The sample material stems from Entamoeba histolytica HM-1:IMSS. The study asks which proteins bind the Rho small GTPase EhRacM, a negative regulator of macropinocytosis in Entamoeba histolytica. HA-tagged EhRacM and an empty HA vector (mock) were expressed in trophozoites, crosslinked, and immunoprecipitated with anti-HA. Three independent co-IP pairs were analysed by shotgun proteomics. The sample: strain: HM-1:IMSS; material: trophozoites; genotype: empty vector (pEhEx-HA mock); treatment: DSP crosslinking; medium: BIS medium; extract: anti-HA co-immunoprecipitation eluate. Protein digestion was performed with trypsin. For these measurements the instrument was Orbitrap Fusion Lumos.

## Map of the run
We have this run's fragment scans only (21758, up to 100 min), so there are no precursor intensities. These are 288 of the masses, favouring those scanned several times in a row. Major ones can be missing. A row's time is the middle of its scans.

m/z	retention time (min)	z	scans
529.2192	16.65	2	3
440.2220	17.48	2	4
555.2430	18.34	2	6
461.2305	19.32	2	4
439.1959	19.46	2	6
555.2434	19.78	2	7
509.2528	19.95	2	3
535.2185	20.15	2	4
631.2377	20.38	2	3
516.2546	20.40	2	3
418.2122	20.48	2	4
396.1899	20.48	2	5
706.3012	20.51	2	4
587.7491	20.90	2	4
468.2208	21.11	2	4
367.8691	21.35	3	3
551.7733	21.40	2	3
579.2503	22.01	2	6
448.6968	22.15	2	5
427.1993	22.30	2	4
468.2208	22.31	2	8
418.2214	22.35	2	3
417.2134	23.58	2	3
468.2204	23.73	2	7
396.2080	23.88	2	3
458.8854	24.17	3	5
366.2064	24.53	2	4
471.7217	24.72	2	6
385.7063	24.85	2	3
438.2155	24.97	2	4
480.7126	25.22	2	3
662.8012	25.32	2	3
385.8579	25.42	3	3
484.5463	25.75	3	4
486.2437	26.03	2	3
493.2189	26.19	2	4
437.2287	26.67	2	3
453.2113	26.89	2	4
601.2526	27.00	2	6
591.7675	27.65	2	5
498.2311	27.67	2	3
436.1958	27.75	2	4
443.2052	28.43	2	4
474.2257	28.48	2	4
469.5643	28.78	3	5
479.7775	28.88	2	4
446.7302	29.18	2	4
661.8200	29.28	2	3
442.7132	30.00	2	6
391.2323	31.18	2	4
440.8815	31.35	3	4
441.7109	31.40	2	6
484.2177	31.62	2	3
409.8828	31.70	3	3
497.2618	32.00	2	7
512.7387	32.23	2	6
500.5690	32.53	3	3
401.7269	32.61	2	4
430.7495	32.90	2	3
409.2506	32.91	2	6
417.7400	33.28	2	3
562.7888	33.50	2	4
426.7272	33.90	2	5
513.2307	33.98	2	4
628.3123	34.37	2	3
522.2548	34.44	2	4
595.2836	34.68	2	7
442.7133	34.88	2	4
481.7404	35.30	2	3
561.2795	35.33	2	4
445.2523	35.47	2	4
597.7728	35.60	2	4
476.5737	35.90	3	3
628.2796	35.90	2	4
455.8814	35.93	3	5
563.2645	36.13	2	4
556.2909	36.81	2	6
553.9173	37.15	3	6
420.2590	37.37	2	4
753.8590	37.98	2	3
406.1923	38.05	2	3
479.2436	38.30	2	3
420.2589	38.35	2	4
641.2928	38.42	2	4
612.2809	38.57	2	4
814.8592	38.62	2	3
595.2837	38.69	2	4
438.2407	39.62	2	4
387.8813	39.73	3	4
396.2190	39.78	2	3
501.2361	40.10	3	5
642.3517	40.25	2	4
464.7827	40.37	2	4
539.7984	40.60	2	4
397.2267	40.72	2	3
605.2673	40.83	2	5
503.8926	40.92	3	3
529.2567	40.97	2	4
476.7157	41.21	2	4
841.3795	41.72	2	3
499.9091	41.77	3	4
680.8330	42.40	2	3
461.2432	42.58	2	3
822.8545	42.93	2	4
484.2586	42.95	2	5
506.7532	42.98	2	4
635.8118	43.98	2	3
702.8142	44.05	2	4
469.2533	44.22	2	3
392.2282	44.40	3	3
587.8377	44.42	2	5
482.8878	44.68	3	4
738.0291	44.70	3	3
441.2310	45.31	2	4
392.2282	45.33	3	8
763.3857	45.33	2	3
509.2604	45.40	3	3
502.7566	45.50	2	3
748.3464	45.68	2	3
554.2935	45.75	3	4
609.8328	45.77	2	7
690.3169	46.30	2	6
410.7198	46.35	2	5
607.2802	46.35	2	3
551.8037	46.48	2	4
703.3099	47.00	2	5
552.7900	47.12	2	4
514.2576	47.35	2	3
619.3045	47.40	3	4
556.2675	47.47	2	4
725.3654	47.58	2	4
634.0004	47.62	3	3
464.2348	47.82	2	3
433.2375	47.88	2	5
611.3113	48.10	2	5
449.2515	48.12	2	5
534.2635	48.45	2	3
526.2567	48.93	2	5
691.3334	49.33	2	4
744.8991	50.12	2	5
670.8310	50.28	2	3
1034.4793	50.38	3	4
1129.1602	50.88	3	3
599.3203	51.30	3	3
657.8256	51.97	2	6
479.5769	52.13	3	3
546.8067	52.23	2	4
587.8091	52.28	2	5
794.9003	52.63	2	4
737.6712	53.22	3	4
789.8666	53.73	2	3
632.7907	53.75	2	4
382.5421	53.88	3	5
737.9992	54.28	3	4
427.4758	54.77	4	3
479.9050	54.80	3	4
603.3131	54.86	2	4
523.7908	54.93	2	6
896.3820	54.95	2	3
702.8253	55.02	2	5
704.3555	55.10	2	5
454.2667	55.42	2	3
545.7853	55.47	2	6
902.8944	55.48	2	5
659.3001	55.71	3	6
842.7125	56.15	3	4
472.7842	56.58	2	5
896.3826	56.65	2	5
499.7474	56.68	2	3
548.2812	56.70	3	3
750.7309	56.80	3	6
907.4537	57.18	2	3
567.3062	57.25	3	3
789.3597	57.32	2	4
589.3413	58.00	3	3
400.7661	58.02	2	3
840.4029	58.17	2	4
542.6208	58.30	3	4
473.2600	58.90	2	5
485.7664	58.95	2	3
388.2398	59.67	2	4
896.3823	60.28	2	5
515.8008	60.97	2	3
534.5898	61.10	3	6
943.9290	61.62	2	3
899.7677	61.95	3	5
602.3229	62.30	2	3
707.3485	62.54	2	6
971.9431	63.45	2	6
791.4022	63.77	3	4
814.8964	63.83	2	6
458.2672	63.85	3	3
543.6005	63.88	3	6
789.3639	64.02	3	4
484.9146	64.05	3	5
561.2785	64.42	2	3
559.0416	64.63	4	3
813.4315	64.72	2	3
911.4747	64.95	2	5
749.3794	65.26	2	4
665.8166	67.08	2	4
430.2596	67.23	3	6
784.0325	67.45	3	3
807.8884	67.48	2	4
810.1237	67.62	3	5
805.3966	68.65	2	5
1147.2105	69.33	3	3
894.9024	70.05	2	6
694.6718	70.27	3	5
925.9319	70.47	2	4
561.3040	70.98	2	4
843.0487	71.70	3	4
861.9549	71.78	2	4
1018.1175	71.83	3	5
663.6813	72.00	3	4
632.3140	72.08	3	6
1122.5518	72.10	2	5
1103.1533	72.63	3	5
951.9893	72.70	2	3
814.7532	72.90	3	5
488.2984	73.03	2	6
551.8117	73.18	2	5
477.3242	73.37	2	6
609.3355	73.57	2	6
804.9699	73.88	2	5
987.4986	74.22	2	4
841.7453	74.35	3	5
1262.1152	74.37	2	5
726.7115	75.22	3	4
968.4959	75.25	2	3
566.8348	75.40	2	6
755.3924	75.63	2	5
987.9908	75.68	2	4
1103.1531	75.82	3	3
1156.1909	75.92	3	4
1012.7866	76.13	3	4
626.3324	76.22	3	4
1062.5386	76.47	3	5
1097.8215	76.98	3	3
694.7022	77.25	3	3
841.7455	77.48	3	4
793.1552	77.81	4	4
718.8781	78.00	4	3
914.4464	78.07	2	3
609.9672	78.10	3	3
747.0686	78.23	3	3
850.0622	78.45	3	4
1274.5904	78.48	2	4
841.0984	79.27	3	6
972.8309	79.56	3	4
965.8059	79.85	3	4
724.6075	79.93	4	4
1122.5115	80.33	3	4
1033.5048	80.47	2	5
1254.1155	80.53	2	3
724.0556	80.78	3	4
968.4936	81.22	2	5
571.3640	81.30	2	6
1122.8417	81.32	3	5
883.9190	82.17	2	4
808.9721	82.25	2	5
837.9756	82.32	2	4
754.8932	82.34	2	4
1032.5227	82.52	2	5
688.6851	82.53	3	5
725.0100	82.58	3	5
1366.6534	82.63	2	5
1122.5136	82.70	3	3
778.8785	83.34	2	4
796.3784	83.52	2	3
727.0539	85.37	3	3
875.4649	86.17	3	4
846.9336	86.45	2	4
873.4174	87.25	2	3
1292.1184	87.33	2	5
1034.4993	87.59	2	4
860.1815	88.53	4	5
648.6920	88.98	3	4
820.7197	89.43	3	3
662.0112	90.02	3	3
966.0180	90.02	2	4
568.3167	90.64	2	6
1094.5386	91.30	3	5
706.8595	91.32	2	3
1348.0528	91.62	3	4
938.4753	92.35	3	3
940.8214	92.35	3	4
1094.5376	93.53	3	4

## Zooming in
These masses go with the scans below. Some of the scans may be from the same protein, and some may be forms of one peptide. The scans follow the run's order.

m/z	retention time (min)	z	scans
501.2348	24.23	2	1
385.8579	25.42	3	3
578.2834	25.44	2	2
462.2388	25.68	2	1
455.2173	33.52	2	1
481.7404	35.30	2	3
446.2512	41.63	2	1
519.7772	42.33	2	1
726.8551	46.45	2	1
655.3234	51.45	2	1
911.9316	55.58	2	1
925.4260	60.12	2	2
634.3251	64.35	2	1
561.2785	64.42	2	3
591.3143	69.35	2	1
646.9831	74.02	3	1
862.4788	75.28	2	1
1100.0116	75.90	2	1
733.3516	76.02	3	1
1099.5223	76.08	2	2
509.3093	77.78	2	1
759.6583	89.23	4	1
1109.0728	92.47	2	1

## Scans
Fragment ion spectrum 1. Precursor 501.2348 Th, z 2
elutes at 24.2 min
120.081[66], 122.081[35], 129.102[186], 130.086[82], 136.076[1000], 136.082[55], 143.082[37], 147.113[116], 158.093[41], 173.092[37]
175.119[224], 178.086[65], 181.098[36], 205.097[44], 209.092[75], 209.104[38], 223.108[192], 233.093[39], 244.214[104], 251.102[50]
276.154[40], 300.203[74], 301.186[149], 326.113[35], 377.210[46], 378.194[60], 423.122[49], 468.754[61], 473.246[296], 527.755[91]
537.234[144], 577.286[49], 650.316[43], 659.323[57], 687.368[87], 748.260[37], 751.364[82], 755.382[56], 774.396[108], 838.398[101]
Peak annotations: 129.102: y1-18, 130.086: y1-17, 136.076: imm Y, 147.113: y1, 223.108: a2, 233.093: b2-18, 251.102: b2, 276.154: y2, 537.234: y4, 650.316: y5, 687.368: y6-64, 751.364: y6, 774.396: y7-64, 838.398: y7
Possible sequences:
1. YSTINM[+15.9949]EK: 99%
From: Phospholipase B-like (EHI_069380, C4LWM6)

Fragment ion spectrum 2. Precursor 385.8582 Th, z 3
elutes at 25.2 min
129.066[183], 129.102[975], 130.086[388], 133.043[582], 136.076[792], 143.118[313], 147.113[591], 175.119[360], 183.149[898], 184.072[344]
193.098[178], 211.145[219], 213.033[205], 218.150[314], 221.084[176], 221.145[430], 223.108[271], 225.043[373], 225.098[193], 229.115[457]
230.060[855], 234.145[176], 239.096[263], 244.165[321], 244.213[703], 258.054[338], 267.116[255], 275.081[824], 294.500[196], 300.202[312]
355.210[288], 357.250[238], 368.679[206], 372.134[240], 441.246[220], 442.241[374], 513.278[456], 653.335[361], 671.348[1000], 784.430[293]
Peak annotations: 129.102: y1-18, 130.086: y1-17, 133.043: a1, 147.113: y1, 218.150: y2, 258.054: b2-17, 275.081: b2, 294.500: y9(3+), 355.210: y3, 372.134: b3, 441.246: y9(2+), 442.241: y4, 513.278: y5, 653.335: y7-18, 671.348: y7, 784.430: y8
Possible sequences:
1. C[+57.0215]NPLGTASHAK: 99%
From: 40S ribosomal protein S23, putative (EHI_020310, C4M5B7)

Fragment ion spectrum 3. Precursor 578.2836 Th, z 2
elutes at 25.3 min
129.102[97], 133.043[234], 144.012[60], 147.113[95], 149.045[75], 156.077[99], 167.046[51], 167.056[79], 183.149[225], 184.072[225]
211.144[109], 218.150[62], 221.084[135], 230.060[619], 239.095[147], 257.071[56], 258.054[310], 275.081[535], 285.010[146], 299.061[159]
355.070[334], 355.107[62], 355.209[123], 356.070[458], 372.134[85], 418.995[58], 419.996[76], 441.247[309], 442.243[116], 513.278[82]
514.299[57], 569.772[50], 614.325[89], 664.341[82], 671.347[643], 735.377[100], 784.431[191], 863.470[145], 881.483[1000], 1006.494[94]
The same neutral mass as scan 2, at another charge and at about the same time. The peaks in common include that scan's y1, y2, y3, y4, y5, y7, y8 and y9(2+).
Peak annotations: 129.102: y1-18, 133.043: a1, 147.113: y1, 183.149: internal-PL-28, 211.144: internal-PL, 218.150: y2, 257.071: b2-18, 258.054: b2-17, 275.081: b2, 355.107: b3-17, 355.209: y3, 372.134: b3, 441.247: y9(2+), 442.243: y4, 513.278: y5, 569.772: p-17(2+), 614.325: y6, 671.347: y7, 784.431: y8, 863.470: y9-18, 881.483: y9
Possible sequences:
1. C[+57.0215]NPLGTASHAK: 99%
From: 40S ribosomal protein S23, putative (EHI_020310, C4M5B7)

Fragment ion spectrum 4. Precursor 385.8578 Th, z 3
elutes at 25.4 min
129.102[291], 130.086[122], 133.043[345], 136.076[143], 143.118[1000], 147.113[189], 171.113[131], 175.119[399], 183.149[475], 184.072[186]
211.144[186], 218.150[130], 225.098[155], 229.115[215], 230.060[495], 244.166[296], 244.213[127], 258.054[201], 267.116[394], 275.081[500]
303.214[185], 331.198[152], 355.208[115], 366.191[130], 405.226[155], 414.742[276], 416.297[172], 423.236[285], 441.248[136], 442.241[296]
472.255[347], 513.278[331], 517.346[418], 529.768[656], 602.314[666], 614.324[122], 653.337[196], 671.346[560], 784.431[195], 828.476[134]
The same neutral mass as scan 3, at another charge and at about the same time. Shared peaks include scan 3's y2, y3, y4, y5, y6, y7, y8 and y9(2+).
Peak annotations: 129.102: y1-18, 130.086: y1-17, 133.043: a1, 147.113: y1, 218.150: y2, 258.054: b2-17, 275.081: b2, 355.208: y3, 441.248: y9(2+), 442.241: y4, 513.278: y5, 614.324: y6, 653.337: y7-18, 671.346: y7, 784.431: y8
Possible sequences:
1. C[+57.0215]NPLGTASHAK: 99%
From: 40S ribosomal protein S23, putative (EHI_020310, C4M5B7)

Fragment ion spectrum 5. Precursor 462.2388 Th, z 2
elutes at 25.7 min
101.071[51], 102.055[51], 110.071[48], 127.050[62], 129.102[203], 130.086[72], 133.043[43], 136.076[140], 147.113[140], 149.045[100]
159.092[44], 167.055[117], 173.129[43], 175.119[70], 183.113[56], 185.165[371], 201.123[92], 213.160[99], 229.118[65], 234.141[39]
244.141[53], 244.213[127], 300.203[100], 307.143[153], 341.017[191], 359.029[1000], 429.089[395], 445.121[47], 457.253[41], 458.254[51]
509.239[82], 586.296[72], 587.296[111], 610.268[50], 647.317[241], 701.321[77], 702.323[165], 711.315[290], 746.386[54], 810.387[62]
Peak annotations: 129.102: y1-18, 130.086: y1-17, 133.043: imm C(cam), 147.113: y1, 185.165: a2, 213.160: b2, 307.143: y2, 610.268: y5, 647.317: y6-64, 711.315: y6, 746.386: y7-64, 810.387: y7
Possible sequences:
1. IVTM[+15.9949]GVC[+57.0215]K: 99%
From: Nicastrin (EHI_125870, C4LVX3)

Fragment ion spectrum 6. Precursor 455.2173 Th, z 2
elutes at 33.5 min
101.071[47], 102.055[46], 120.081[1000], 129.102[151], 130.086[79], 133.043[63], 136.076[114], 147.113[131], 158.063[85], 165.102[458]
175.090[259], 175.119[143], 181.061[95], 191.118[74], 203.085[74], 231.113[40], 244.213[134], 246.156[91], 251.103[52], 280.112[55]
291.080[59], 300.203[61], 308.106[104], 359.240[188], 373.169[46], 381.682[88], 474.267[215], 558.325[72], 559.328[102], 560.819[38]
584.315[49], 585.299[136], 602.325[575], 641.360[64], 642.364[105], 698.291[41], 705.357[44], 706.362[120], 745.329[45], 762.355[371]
Peak annotations: 101.071: imm Q, 120.081: imm F, 133.043: imm C(cam), 175.119: y1, 246.156: y2, 280.112: a2, 308.106: b2, 359.240: y3, 373.169: y6-17(2+), 381.682: y6(2+), 474.267: y4, 584.315: y5-18, 585.299: y5-17, 602.325: y5, 745.329: y6-17, 762.355: y6
Possible sequences:
1. FC[+57.0215]QDIAR: 99%
From: Protein tyrosine kinase domain-containing protein (EHI_101280, C4M8B8)

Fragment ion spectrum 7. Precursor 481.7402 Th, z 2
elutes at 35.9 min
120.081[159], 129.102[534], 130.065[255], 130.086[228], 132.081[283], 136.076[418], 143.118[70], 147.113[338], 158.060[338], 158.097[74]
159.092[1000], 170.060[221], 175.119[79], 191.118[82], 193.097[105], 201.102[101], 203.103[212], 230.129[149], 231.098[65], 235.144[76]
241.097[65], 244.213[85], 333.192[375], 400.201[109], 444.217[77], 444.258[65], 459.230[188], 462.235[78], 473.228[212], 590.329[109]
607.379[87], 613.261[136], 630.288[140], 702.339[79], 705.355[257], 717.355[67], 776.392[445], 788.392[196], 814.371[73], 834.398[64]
Peak annotations: 129.102: y1-18, 130.086: y1-17, 147.113: y1, 159.092: imm W, 230.129: a2, 333.192: y2, 462.235: y3, 473.228: p-17(2+), 590.329: y4, 613.261: b5-17, 630.288: b5, 705.355: y5, 776.392: y6
Possible sequences:
1. WADKEWK: 99%
From: 40S ribosomal protein S23, putative (EHI_020310, C4M5B7)

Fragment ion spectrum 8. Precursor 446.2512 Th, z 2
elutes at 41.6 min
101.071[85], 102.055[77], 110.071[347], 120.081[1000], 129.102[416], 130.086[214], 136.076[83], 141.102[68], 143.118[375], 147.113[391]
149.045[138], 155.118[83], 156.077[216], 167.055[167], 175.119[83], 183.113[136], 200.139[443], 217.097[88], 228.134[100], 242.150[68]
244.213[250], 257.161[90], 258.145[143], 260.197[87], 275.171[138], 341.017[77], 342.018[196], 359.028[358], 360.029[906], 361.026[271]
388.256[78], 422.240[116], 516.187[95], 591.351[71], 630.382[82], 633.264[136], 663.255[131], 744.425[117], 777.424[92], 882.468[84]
Peak annotations: 101.071: imm Q, 102.055: imm E, 120.081: imm F, 129.102: y1-18, 130.086: y1-17, 147.113: y1, 257.161: y2-18, 258.145: y2-17, 275.171: y2, 388.256: y3, 630.382: y5, 744.425: y6
Possible sequences:
1. FNELIQK: 95%
From: Uncharacterized protein (EHI_110970, C4M5H9)

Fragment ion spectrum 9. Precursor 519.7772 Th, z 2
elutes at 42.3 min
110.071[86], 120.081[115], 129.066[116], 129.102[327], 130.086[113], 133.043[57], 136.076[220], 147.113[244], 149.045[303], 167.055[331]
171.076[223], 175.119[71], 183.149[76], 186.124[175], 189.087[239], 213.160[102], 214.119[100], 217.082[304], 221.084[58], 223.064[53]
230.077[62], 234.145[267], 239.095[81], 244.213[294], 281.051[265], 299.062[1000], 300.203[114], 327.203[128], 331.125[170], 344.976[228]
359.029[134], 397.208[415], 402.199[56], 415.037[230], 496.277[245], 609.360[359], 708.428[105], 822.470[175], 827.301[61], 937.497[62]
Peak annotations: 129.102: y1-18, 130.086: y1-17, 136.076: imm Y, 147.113: y1, 189.087: a2, 217.082: b2, 234.145: y2, 327.203: internal-NVL, 331.125: b3, 397.208: y3, 496.277: y4, 609.360: y5, 708.428: y6, 822.470: y7, 937.497: y8
Possible sequences:
1. TDNVLVYSK: 99%
From: Protein tyrosine kinase domain-containing protein (EHI_101280, C4M8B8)

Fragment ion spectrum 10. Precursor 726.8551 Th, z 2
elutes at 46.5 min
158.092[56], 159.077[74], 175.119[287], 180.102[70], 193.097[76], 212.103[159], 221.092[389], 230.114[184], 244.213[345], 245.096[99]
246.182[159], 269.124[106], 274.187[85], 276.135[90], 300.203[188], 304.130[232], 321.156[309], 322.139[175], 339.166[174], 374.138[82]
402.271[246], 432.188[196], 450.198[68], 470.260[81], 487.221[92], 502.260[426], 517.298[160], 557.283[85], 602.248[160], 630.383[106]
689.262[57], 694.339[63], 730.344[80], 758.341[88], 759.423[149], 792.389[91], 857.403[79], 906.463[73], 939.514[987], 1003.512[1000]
Peak annotations: 159.077: internal-GT, 193.097: a2, 212.103: internal-TQ-18, 221.092: b2, 230.114: internal-TQ, 245.096: internal-PM[+15.9949], 246.182: y2, 304.130: b3-18, 322.139: b3, 374.138: internal-PM[+15.9949]E, 402.271: y4, 432.188: b4-18, 450.198: b4, 470.260: y9-64(2+), 487.221: internal-PM[+15.9949]EI, 502.260: y9(2+), 517.298: y5, 557.283: y10-18(2+), 602.248: internal-PM[+15.9949]EID, 630.383: y6, 759.423: y7, 906.463: y8, 939.514: y9-64, 1003.512: y9
Possible sequences:
1. YGTQPM[+15.9949]EIDGVVK: 99%
From: Protein tyrosine kinase domain-containing protein (EHI_101280, C4M8B8)

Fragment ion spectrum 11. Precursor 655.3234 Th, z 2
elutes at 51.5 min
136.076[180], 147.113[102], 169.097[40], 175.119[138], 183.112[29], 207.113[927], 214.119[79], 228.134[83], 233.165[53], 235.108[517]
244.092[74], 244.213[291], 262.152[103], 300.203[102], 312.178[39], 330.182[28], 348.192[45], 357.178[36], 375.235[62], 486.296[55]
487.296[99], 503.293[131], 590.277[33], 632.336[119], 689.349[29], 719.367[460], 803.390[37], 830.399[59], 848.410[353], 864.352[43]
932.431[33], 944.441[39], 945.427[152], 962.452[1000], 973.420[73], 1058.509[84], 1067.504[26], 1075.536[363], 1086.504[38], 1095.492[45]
Peak annotations: 175.119: y1, 207.113: a2, 228.134: internal-IN, 235.108: b2, 244.092: internal-NE, 262.152: y2, 330.182: b3-18, 348.192: b3, 357.178: internal-INE, 375.235: y3, 503.293: y4, 632.336: y5, 719.367: y6, 830.399: y7-18, 848.410: y7, 944.441: y8-18, 945.427: y8-17, 962.452: y8, 1058.509: y9-17, 1075.536: y9
Possible sequences:
1. SFINESEQLSR: 99%
From: Protein tyrosine kinase domain-containing protein (EHI_101280, C4M8B8)

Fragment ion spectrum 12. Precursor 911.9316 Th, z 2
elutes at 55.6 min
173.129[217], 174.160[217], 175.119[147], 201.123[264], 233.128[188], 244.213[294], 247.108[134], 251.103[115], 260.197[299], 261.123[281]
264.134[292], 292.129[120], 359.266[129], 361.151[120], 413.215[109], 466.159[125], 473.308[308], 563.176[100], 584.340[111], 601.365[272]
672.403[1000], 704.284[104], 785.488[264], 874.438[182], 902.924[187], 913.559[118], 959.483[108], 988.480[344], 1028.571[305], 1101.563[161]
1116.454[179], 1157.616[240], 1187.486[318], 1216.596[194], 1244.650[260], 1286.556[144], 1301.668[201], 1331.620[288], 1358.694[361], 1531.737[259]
Peak annotations: 175.119: y1, 264.134: a2, 292.129: b2, 361.151: b3-18, 704.284: b6-18, 874.438: y7, 902.924: p-18(2+), 988.480: y8, 1101.563: y9, 1216.596: y10, 1331.620: y11, 1531.737: y13
Possible sequences:
1. QYSIDDINSQNLQER: 99%
From: Protein tyrosine kinase domain-containing protein (EHI_101280, C4M8B8)

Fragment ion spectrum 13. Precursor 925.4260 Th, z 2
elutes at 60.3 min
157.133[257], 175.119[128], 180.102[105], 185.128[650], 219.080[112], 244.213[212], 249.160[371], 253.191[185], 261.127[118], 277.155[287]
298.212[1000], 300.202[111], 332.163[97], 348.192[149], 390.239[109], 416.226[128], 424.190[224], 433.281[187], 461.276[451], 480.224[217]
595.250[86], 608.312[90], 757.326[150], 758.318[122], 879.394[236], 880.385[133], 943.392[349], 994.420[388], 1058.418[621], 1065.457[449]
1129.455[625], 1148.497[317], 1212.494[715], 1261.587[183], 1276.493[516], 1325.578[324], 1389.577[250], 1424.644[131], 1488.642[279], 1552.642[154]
Peak annotations: 1148.497: y11, 1488.642: b16
Possible sequences:
1. STPSGSGKSGSSHESDSKK: 55%
From: a variant or close relative of Protein tyrosine kinase domain-containing protein (EHI_101280, C4M8B8), if the peptide is right

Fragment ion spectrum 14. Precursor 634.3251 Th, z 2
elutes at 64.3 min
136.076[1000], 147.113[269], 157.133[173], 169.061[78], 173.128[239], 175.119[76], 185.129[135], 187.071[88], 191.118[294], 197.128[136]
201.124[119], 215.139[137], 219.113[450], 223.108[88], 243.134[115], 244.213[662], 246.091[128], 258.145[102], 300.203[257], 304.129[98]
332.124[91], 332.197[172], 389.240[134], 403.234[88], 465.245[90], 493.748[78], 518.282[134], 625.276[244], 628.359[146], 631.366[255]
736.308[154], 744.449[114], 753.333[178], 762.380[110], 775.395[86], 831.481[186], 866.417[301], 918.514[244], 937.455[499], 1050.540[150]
Peak annotations: 136.076: imm Y, 147.113: y1, 169.061: b2-18, 187.071: b2, 258.145: y2-18, 332.124: b3-18, 389.240: y3, 518.282: y4, 631.366: y5, 744.449: y6, 831.481: y7, 918.514: y8
Possible sequences:
1. EGYSSILELEK: 99%
From: Protein tyrosine kinase domain-containing protein (EHI_101280, C4M8B8)

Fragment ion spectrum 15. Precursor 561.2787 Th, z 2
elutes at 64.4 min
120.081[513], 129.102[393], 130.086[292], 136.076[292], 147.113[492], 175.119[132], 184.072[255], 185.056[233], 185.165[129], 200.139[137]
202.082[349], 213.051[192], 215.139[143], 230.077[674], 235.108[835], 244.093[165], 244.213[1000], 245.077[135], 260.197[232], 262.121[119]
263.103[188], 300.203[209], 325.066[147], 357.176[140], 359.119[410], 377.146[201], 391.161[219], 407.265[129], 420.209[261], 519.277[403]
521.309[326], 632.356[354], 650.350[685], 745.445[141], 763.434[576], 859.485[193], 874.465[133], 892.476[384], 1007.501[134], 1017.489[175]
Peak annotations: 129.102: y1-18, 130.086: y1-17, 147.113: y1, 244.093: b2, 357.176: b3, 1007.501: y8
Possible sequences:
1. NEIIDDM[+15.9949]KK: 50%
From: BAR/SH3 domain containing protein (EHI_010600, C4LYU7), if the peptide is right

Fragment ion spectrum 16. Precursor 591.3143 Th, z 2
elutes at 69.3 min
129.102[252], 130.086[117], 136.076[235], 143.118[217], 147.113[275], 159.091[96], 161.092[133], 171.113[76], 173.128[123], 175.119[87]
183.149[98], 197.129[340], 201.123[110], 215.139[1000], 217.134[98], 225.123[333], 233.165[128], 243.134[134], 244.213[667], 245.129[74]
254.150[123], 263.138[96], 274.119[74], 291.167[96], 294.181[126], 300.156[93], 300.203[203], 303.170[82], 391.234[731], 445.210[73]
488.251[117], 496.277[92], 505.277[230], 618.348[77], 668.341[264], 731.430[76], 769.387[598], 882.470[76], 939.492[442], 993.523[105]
Peak annotations: 129.102: y1-18, 130.086: y1-17, 136.076: imm Y, 143.118: internal-LG-28, 147.113: y1, 171.113: internal-LG, 215.139: a2, 217.134: internal-PF-28, 225.123: b2-18, 243.134: b2, 245.129: internal-PF, 294.181: y2, 300.156: b3, 391.234: y3, 488.251: y4-17, 496.277: b5-18, 505.277: y4, 668.341: y5, 769.387: y6, 882.470: y7, 939.492: y8
Possible sequences:
1. ELGLTYNPFK: 99%
From: Protein tyrosine kinase domain-containing protein (EHI_101280, C4M8B8)
Another precursor seems to contribute: TSDFLDLVGSK, charge 2, m/z 591.31; its peaks: 291.167: y3, 618.348: y6, 731.430: y7, 993.523: y9

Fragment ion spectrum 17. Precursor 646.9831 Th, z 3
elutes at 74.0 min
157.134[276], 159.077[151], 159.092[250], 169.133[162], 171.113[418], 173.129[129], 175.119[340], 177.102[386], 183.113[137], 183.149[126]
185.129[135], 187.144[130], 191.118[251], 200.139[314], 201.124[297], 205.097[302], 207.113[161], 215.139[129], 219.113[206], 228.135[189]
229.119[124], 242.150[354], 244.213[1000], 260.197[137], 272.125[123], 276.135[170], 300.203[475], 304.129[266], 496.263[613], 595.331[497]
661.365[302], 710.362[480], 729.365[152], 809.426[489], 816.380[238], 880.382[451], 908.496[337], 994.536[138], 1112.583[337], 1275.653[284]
Peak annotations: 175.119: y1, 272.125: internal-DGV, 304.129: b3-18, 496.263: y4, 595.331: y5, 710.362: y6, 809.426: y7, 908.496: y8, 1112.583: y10, 1275.653: y11
Possible sequences:
1. SSFADGVYGFVVDVPSHR: 90%
From: Ras-GAP domain-containing protein (EHI_174140, C4M262)

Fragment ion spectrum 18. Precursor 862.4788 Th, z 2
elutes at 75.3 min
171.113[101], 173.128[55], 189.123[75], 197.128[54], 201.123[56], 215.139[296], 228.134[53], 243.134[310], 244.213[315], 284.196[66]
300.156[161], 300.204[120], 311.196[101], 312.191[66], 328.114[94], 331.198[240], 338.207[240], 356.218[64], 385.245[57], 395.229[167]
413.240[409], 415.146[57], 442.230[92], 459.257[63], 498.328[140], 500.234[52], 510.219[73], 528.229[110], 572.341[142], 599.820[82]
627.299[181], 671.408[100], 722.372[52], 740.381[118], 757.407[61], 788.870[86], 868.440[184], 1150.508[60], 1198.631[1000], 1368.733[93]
Peak annotations: 171.113: internal-LG, 173.128: internal-SI-28, 201.123: internal-SI, 215.139: a2, 243.134: b2, 284.196: internal-LLG, 328.114: internal-PDD, 331.198: y3, 338.207: b3-18, 356.218: b3, 385.245: a4, 395.229: b4-18, 413.240: b4, 415.146: internal-PDDS, 442.230: y4-17, 459.257: y4, 528.229: internal-PDDSI, 572.341: y5, 599.820: y11(2+), 627.299: internal-PDDSIV, 671.408: y6, 1198.631: y11, 1368.733: y13
Possible sequences:
1. ELLGIPDDSIVLQPSK: 99%
From: Villidin, putative (EHI_021260, C4M041)

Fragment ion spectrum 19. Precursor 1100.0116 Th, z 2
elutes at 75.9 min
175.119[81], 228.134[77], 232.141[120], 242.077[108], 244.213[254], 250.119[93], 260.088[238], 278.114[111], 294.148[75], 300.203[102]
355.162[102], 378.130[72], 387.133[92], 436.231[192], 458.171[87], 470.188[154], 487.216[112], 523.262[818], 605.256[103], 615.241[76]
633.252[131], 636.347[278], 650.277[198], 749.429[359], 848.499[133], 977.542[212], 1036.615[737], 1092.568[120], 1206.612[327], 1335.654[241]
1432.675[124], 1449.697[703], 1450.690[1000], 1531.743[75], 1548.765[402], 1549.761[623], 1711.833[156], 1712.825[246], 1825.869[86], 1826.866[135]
Peak annotations: 175.119: y1, 228.134: internal-LN, 232.141: y2, 242.077: b3-18, 250.119: internal-NY-28, 260.088: b3, 278.114: internal-NY, 355.162: b4-18, 436.231: y4, 470.188: b5-17, 487.216: b5, 523.262: y5, 633.252: b6-17, 636.347: y6, 650.277: b6, 749.429: y7, 848.499: y8, 977.542: y9, 1092.568: y10, 1206.612: y11, 1335.654: y12, 1432.675: y13-18, 1450.690: y13, 1531.743: y14-18, 1549.761: y14, 1712.825: y15, 1826.866: y16
Possible sequences:
1. DGSLNYVN[+0.9840]ENDEVLISGFGR: 65%
2. DGSLNYVNENDEVLISGFGR with an M+1 precursor: 30%
From: 40S ribosomal protein S23, putative (EHI_020310, C4M5B7)

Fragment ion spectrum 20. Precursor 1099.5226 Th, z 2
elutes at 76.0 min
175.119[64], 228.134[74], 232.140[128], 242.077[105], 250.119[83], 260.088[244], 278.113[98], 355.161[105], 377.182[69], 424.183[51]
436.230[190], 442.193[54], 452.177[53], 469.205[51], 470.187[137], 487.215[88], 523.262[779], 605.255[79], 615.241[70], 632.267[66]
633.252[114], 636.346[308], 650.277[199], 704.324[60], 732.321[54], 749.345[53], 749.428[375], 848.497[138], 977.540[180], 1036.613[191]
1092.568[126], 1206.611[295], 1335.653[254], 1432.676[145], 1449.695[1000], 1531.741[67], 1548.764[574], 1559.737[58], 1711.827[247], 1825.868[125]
Peak annotations: 175.119: y1, 228.134: internal-LN, 232.140: y2, 242.077: b3-18, 250.119: internal-NY-28, 260.088: b3, 278.113: internal-NY, 355.161: b4-18, 377.182: internal-NYV, 436.230: y4, 469.205: b5-18, 470.187: b5-17, 487.215: b5, 523.262: y5, 632.267: b6-18, 633.252: b6-17, 636.346: y6, 650.277: b6, 732.321: b7-17, 749.345: b7, 749.428: y7, 848.497: y8, 977.540: y9, 1092.568: y10, 1206.611: y11, 1335.653: y12, 1432.676: y13-17, 1449.695: y13, 1531.741: y14-17, 1548.764: y14, 1711.827: y15, 1825.868: y16
Possible sequences:
1. DGSLNYVNENDEVLISGFGR: 99%
From: 40S ribosomal protein S23, putative (EHI_020310, C4M5B7)

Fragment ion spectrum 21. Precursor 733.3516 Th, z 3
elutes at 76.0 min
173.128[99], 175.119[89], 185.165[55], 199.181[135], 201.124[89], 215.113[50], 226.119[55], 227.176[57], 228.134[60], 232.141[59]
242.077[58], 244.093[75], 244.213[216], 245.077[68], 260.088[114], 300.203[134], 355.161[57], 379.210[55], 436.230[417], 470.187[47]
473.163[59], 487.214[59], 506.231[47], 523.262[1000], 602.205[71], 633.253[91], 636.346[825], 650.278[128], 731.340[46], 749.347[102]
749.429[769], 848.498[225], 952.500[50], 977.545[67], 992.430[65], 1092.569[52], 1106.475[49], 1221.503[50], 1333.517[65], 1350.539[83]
Same neutral mass as scan 20, at another charge and at about the same time. Recurring here: that scan's y2, y4, y5, y6, y7, y8, y9 and y10.
Peak annotations: 173.128: internal-SL-28, 175.119: y1, 199.181: internal-LI-28, 201.124: internal-SL, 215.113: y2-17, 227.176: internal-LI, 228.134: internal-LN, 232.141: y2, 242.077: b3-18, 244.093: internal-NE, 245.077: internal-DE, 260.088: b3, 355.161: b4-18, 379.210: y3, 436.230: y4, 470.187: b5-17, 473.163: internal-NEND, 487.214: b5, 506.231: y5-17, 523.262: y5, 633.253: b6-17, 636.346: y6, 650.278: b6, 731.340: b7-18, 749.347: b7, 749.429: y7, 848.498: y8, 977.545: y9, 992.430: b9, 1092.569: y10, 1106.475: b10, 1221.503: b11, 1333.517: b12-17, 1350.539: b12
Possible sequences:
1. DGSLNYVNENDEVLISGFGR: 99%
From: 40S ribosomal protein S23, putative (EHI_020310, C4M5B7)

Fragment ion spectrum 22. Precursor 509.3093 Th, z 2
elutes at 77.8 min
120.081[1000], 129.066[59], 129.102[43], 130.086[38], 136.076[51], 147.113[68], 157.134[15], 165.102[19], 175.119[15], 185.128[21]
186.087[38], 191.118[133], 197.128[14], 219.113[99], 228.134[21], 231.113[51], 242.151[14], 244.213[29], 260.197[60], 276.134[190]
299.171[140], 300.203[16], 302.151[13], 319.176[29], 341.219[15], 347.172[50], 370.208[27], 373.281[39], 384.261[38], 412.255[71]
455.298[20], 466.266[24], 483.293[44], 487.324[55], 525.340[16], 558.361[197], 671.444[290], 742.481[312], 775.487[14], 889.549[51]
Peak annotations: 120.081: imm F, 129.066: b2, 129.102: y1-18, 130.086: y1-17, 147.113: y1, 157.134: internal-AL-28, 185.128: internal-AL, 186.087: internal-AN, 191.118: internal-AF-28, 219.113: internal-AF, 228.134: internal-NL, 260.197: y2, 276.134: b3, 299.171: internal-LAN, 319.176: a4, 341.219: internal-NLL, 347.172: b4, 370.208: internal-ALAN, 373.281: y3, 412.255: internal-LANL, 487.324: y4, 558.361: y5, 671.444: y6, 742.481: y7, 889.549: y8
Possible sequences:
1. GAFALANLLK: 99%
From: Ras-GAP domain-containing protein (EHI_174140, C4M262)

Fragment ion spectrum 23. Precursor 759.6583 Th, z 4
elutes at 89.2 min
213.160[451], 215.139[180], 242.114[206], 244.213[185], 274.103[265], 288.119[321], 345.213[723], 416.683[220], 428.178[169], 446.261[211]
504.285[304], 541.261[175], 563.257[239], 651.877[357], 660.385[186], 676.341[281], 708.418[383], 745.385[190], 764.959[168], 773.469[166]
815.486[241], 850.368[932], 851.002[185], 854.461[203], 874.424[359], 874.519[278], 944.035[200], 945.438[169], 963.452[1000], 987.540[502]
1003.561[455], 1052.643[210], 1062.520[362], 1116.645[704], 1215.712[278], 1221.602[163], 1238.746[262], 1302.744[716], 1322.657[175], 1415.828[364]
Peak annotations: 215.139: internal-TL, 274.103: internal-SGE, 288.119: b3, 416.683: b8-18(2+), 504.285: y4, 563.257: internal-PAHEQ, 651.877: y11(2+), 660.385: y5, 676.341: internal-PAHEQI, 708.418: y12(2+), 764.959: y13(2+), 773.469: y6, 815.486: y14(2+), 850.368: b8, 851.002: y15(2+), 874.519: y7, 944.035: y17(2+), 945.438: b9-18, 963.452: b9, 1003.561: y8, 1052.643: y9-64, 1062.520: b10, 1116.645: y9, 1215.712: y10, 1238.746: y11-64, 1302.744: y11, 1415.828: y12
Possible sequences:
1. DATPAHEQIVSGEATLLSVLETLRPLM[+15.9949]K: 99%
From: Nicastrin (EHI_125870, C4LVX3)
Another precursor seems to contribute: VLLDAVQDVTSFLENNATPTK, charge 3, m/z 759.07; its peaks: 213.160: b2, 345.213: y3, 446.261: y4, 745.385: y7, 854.461: b8, 874.424: y8, 1221.602: y11, 1322.657: y12

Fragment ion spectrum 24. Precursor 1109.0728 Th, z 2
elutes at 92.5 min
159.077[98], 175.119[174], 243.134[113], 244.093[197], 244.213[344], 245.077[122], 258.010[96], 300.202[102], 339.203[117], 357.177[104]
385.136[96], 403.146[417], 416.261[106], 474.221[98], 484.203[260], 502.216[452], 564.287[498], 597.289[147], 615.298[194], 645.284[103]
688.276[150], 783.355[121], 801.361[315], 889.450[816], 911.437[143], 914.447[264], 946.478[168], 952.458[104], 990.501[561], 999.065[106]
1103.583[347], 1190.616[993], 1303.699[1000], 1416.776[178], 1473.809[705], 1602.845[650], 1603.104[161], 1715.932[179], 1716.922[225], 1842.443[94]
Peak annotations: 159.077: b2, 175.119: y1, 243.134: internal-IE, 244.093: internal-DQ, 245.077: internal-ED, 357.177: internal-IDQ, 385.136: b4-18, 403.146: b4, 474.221: a5, 484.203: b5-18, 502.216: b5, 564.287: y4, 597.289: b6-18, 615.298: b6, 783.355: b8-18, 801.361: b8, 889.450: y7, 914.447: b9, 990.501: y8, 1103.583: y9, 1190.616: y10, 1303.699: y11, 1416.776: y12, 1473.809: y13, 1602.845: y14, 1715.932: y15, 1716.922: y15 iso1
Possible sequences:
1. SAEDVIEGIISLTPIDQFNR: 99%
From: Autophagy-related protein 9 (EHI_072010, C4M606)

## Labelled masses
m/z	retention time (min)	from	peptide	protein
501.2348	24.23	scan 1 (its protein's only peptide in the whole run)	YSTINM[+15.9949]EK	Phospholipase B-like (C4LWM6) (rests on one peptide)
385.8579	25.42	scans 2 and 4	C[+57.0215]NPLGTASHAK	40S ribosomal protein S23, putative (C4M5B7)
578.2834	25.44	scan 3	C[+57.0215]NPLGTASHAK	40S ribosomal protein S23, putative (C4M5B7)
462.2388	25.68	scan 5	IVTM[+15.9949]GVC[+57.0215]K	Nicastrin (C4LVX3)
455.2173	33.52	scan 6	FC[+57.0215]QDIAR	Protein tyrosine kinase domain-containing protein (C4M8B8)
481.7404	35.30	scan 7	WADKEWK	40S ribosomal protein S23, putative (C4M5B7)
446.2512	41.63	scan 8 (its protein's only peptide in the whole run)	FNELIQK	Uncharacterized protein (C4M5H9) (rests on one peptide)
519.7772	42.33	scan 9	TDNVLVYSK	Protein tyrosine kinase domain-containing protein (C4M8B8)
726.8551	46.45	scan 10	YGTQPM[+15.9949]EIDGVVK	Protein tyrosine kinase domain-containing protein (C4M8B8)
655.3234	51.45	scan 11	SFINESEQLSR	Protein tyrosine kinase domain-containing protein (C4M8B8)
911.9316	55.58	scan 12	QYSIDDINSQNLQER	Protein tyrosine kinase domain-containing protein (C4M8B8)
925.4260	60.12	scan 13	STPSGSGKSGSSHESDSKK (uncertain)	a variant or close relative of Protein tyrosine kinase domain-containing protein (C4M8B8), if the peptide is right
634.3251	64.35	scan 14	EGYSSILELEK	Protein tyrosine kinase domain-containing protein (C4M8B8)
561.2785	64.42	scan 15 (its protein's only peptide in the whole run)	NEIIDDM[+15.9949]KK (uncertain)	BAR/SH3 domain containing protein (C4LYU7), if the peptide is right (rests on one peptide)
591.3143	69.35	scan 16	ELGLTYNPFK	Protein tyrosine kinase domain-containing protein (C4M8B8)
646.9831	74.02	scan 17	SSFADGVYGFVVDVPSHR	Ras-GAP domain-containing protein (C4M262)
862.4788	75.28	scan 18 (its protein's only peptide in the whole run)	ELLGIPDDSIVLQPSK	Villidin, putative (C4M041) (rests on one peptide)
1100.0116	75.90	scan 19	DGSLNYVN[+0.9840]ENDEVLISGFGR (uncertain)	40S ribosomal protein S23, putative (C4M5B7)
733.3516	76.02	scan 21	DGSLNYVNENDEVLISGFGR	40S ribosomal protein S23, putative (C4M5B7)
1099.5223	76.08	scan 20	DGSLNYVNENDEVLISGFGR	40S ribosomal protein S23, putative (C4M5B7)
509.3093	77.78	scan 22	GAFALANLLK	Ras-GAP domain-containing protein (C4M262)
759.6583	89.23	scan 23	DATPAHEQIVSGEATLLSVLETLRPLM[+15.9949]K	Nicastrin (C4LVX3)
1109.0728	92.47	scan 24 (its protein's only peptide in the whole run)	SAEDVIEGIISLTPIDQFNR	Autophagy-related protein 9 (C4M606) (rests on one peptide)

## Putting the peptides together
- Scans 2, 3, 4, 7, 19, 20 and 21: 3 peptides of 40S ribosomal protein S23, putative (EHI_020310, C4M5B7). These scans cover residues 20-26, 36-46 and 86-105 of its 141 residues.
- Scans 5 and 23: 2 peptides of Nicastrin (EHI_125870, C4LVX3). These scans cover residues 217-244 and 444-451 of its 536 residues.
- Scans 6, 9, 10, 11, 12, 14 and 16: 7 peptides of Protein tyrosine kinase domain-containing protein (EHI_101280, C4M8B8). These scans cover residues 126-146, 212-226, 321-331, 516-528, 977-983 and 1000-1008 of its 1196 residues. Scan 13 may belong here too.
- Scans 17 and 22: 2 peptides of Ras-GAP domain-containing protein (EHI_174140, C4M262). These scans cover residues 685-702 and 1151-1160 of its 1231 residues.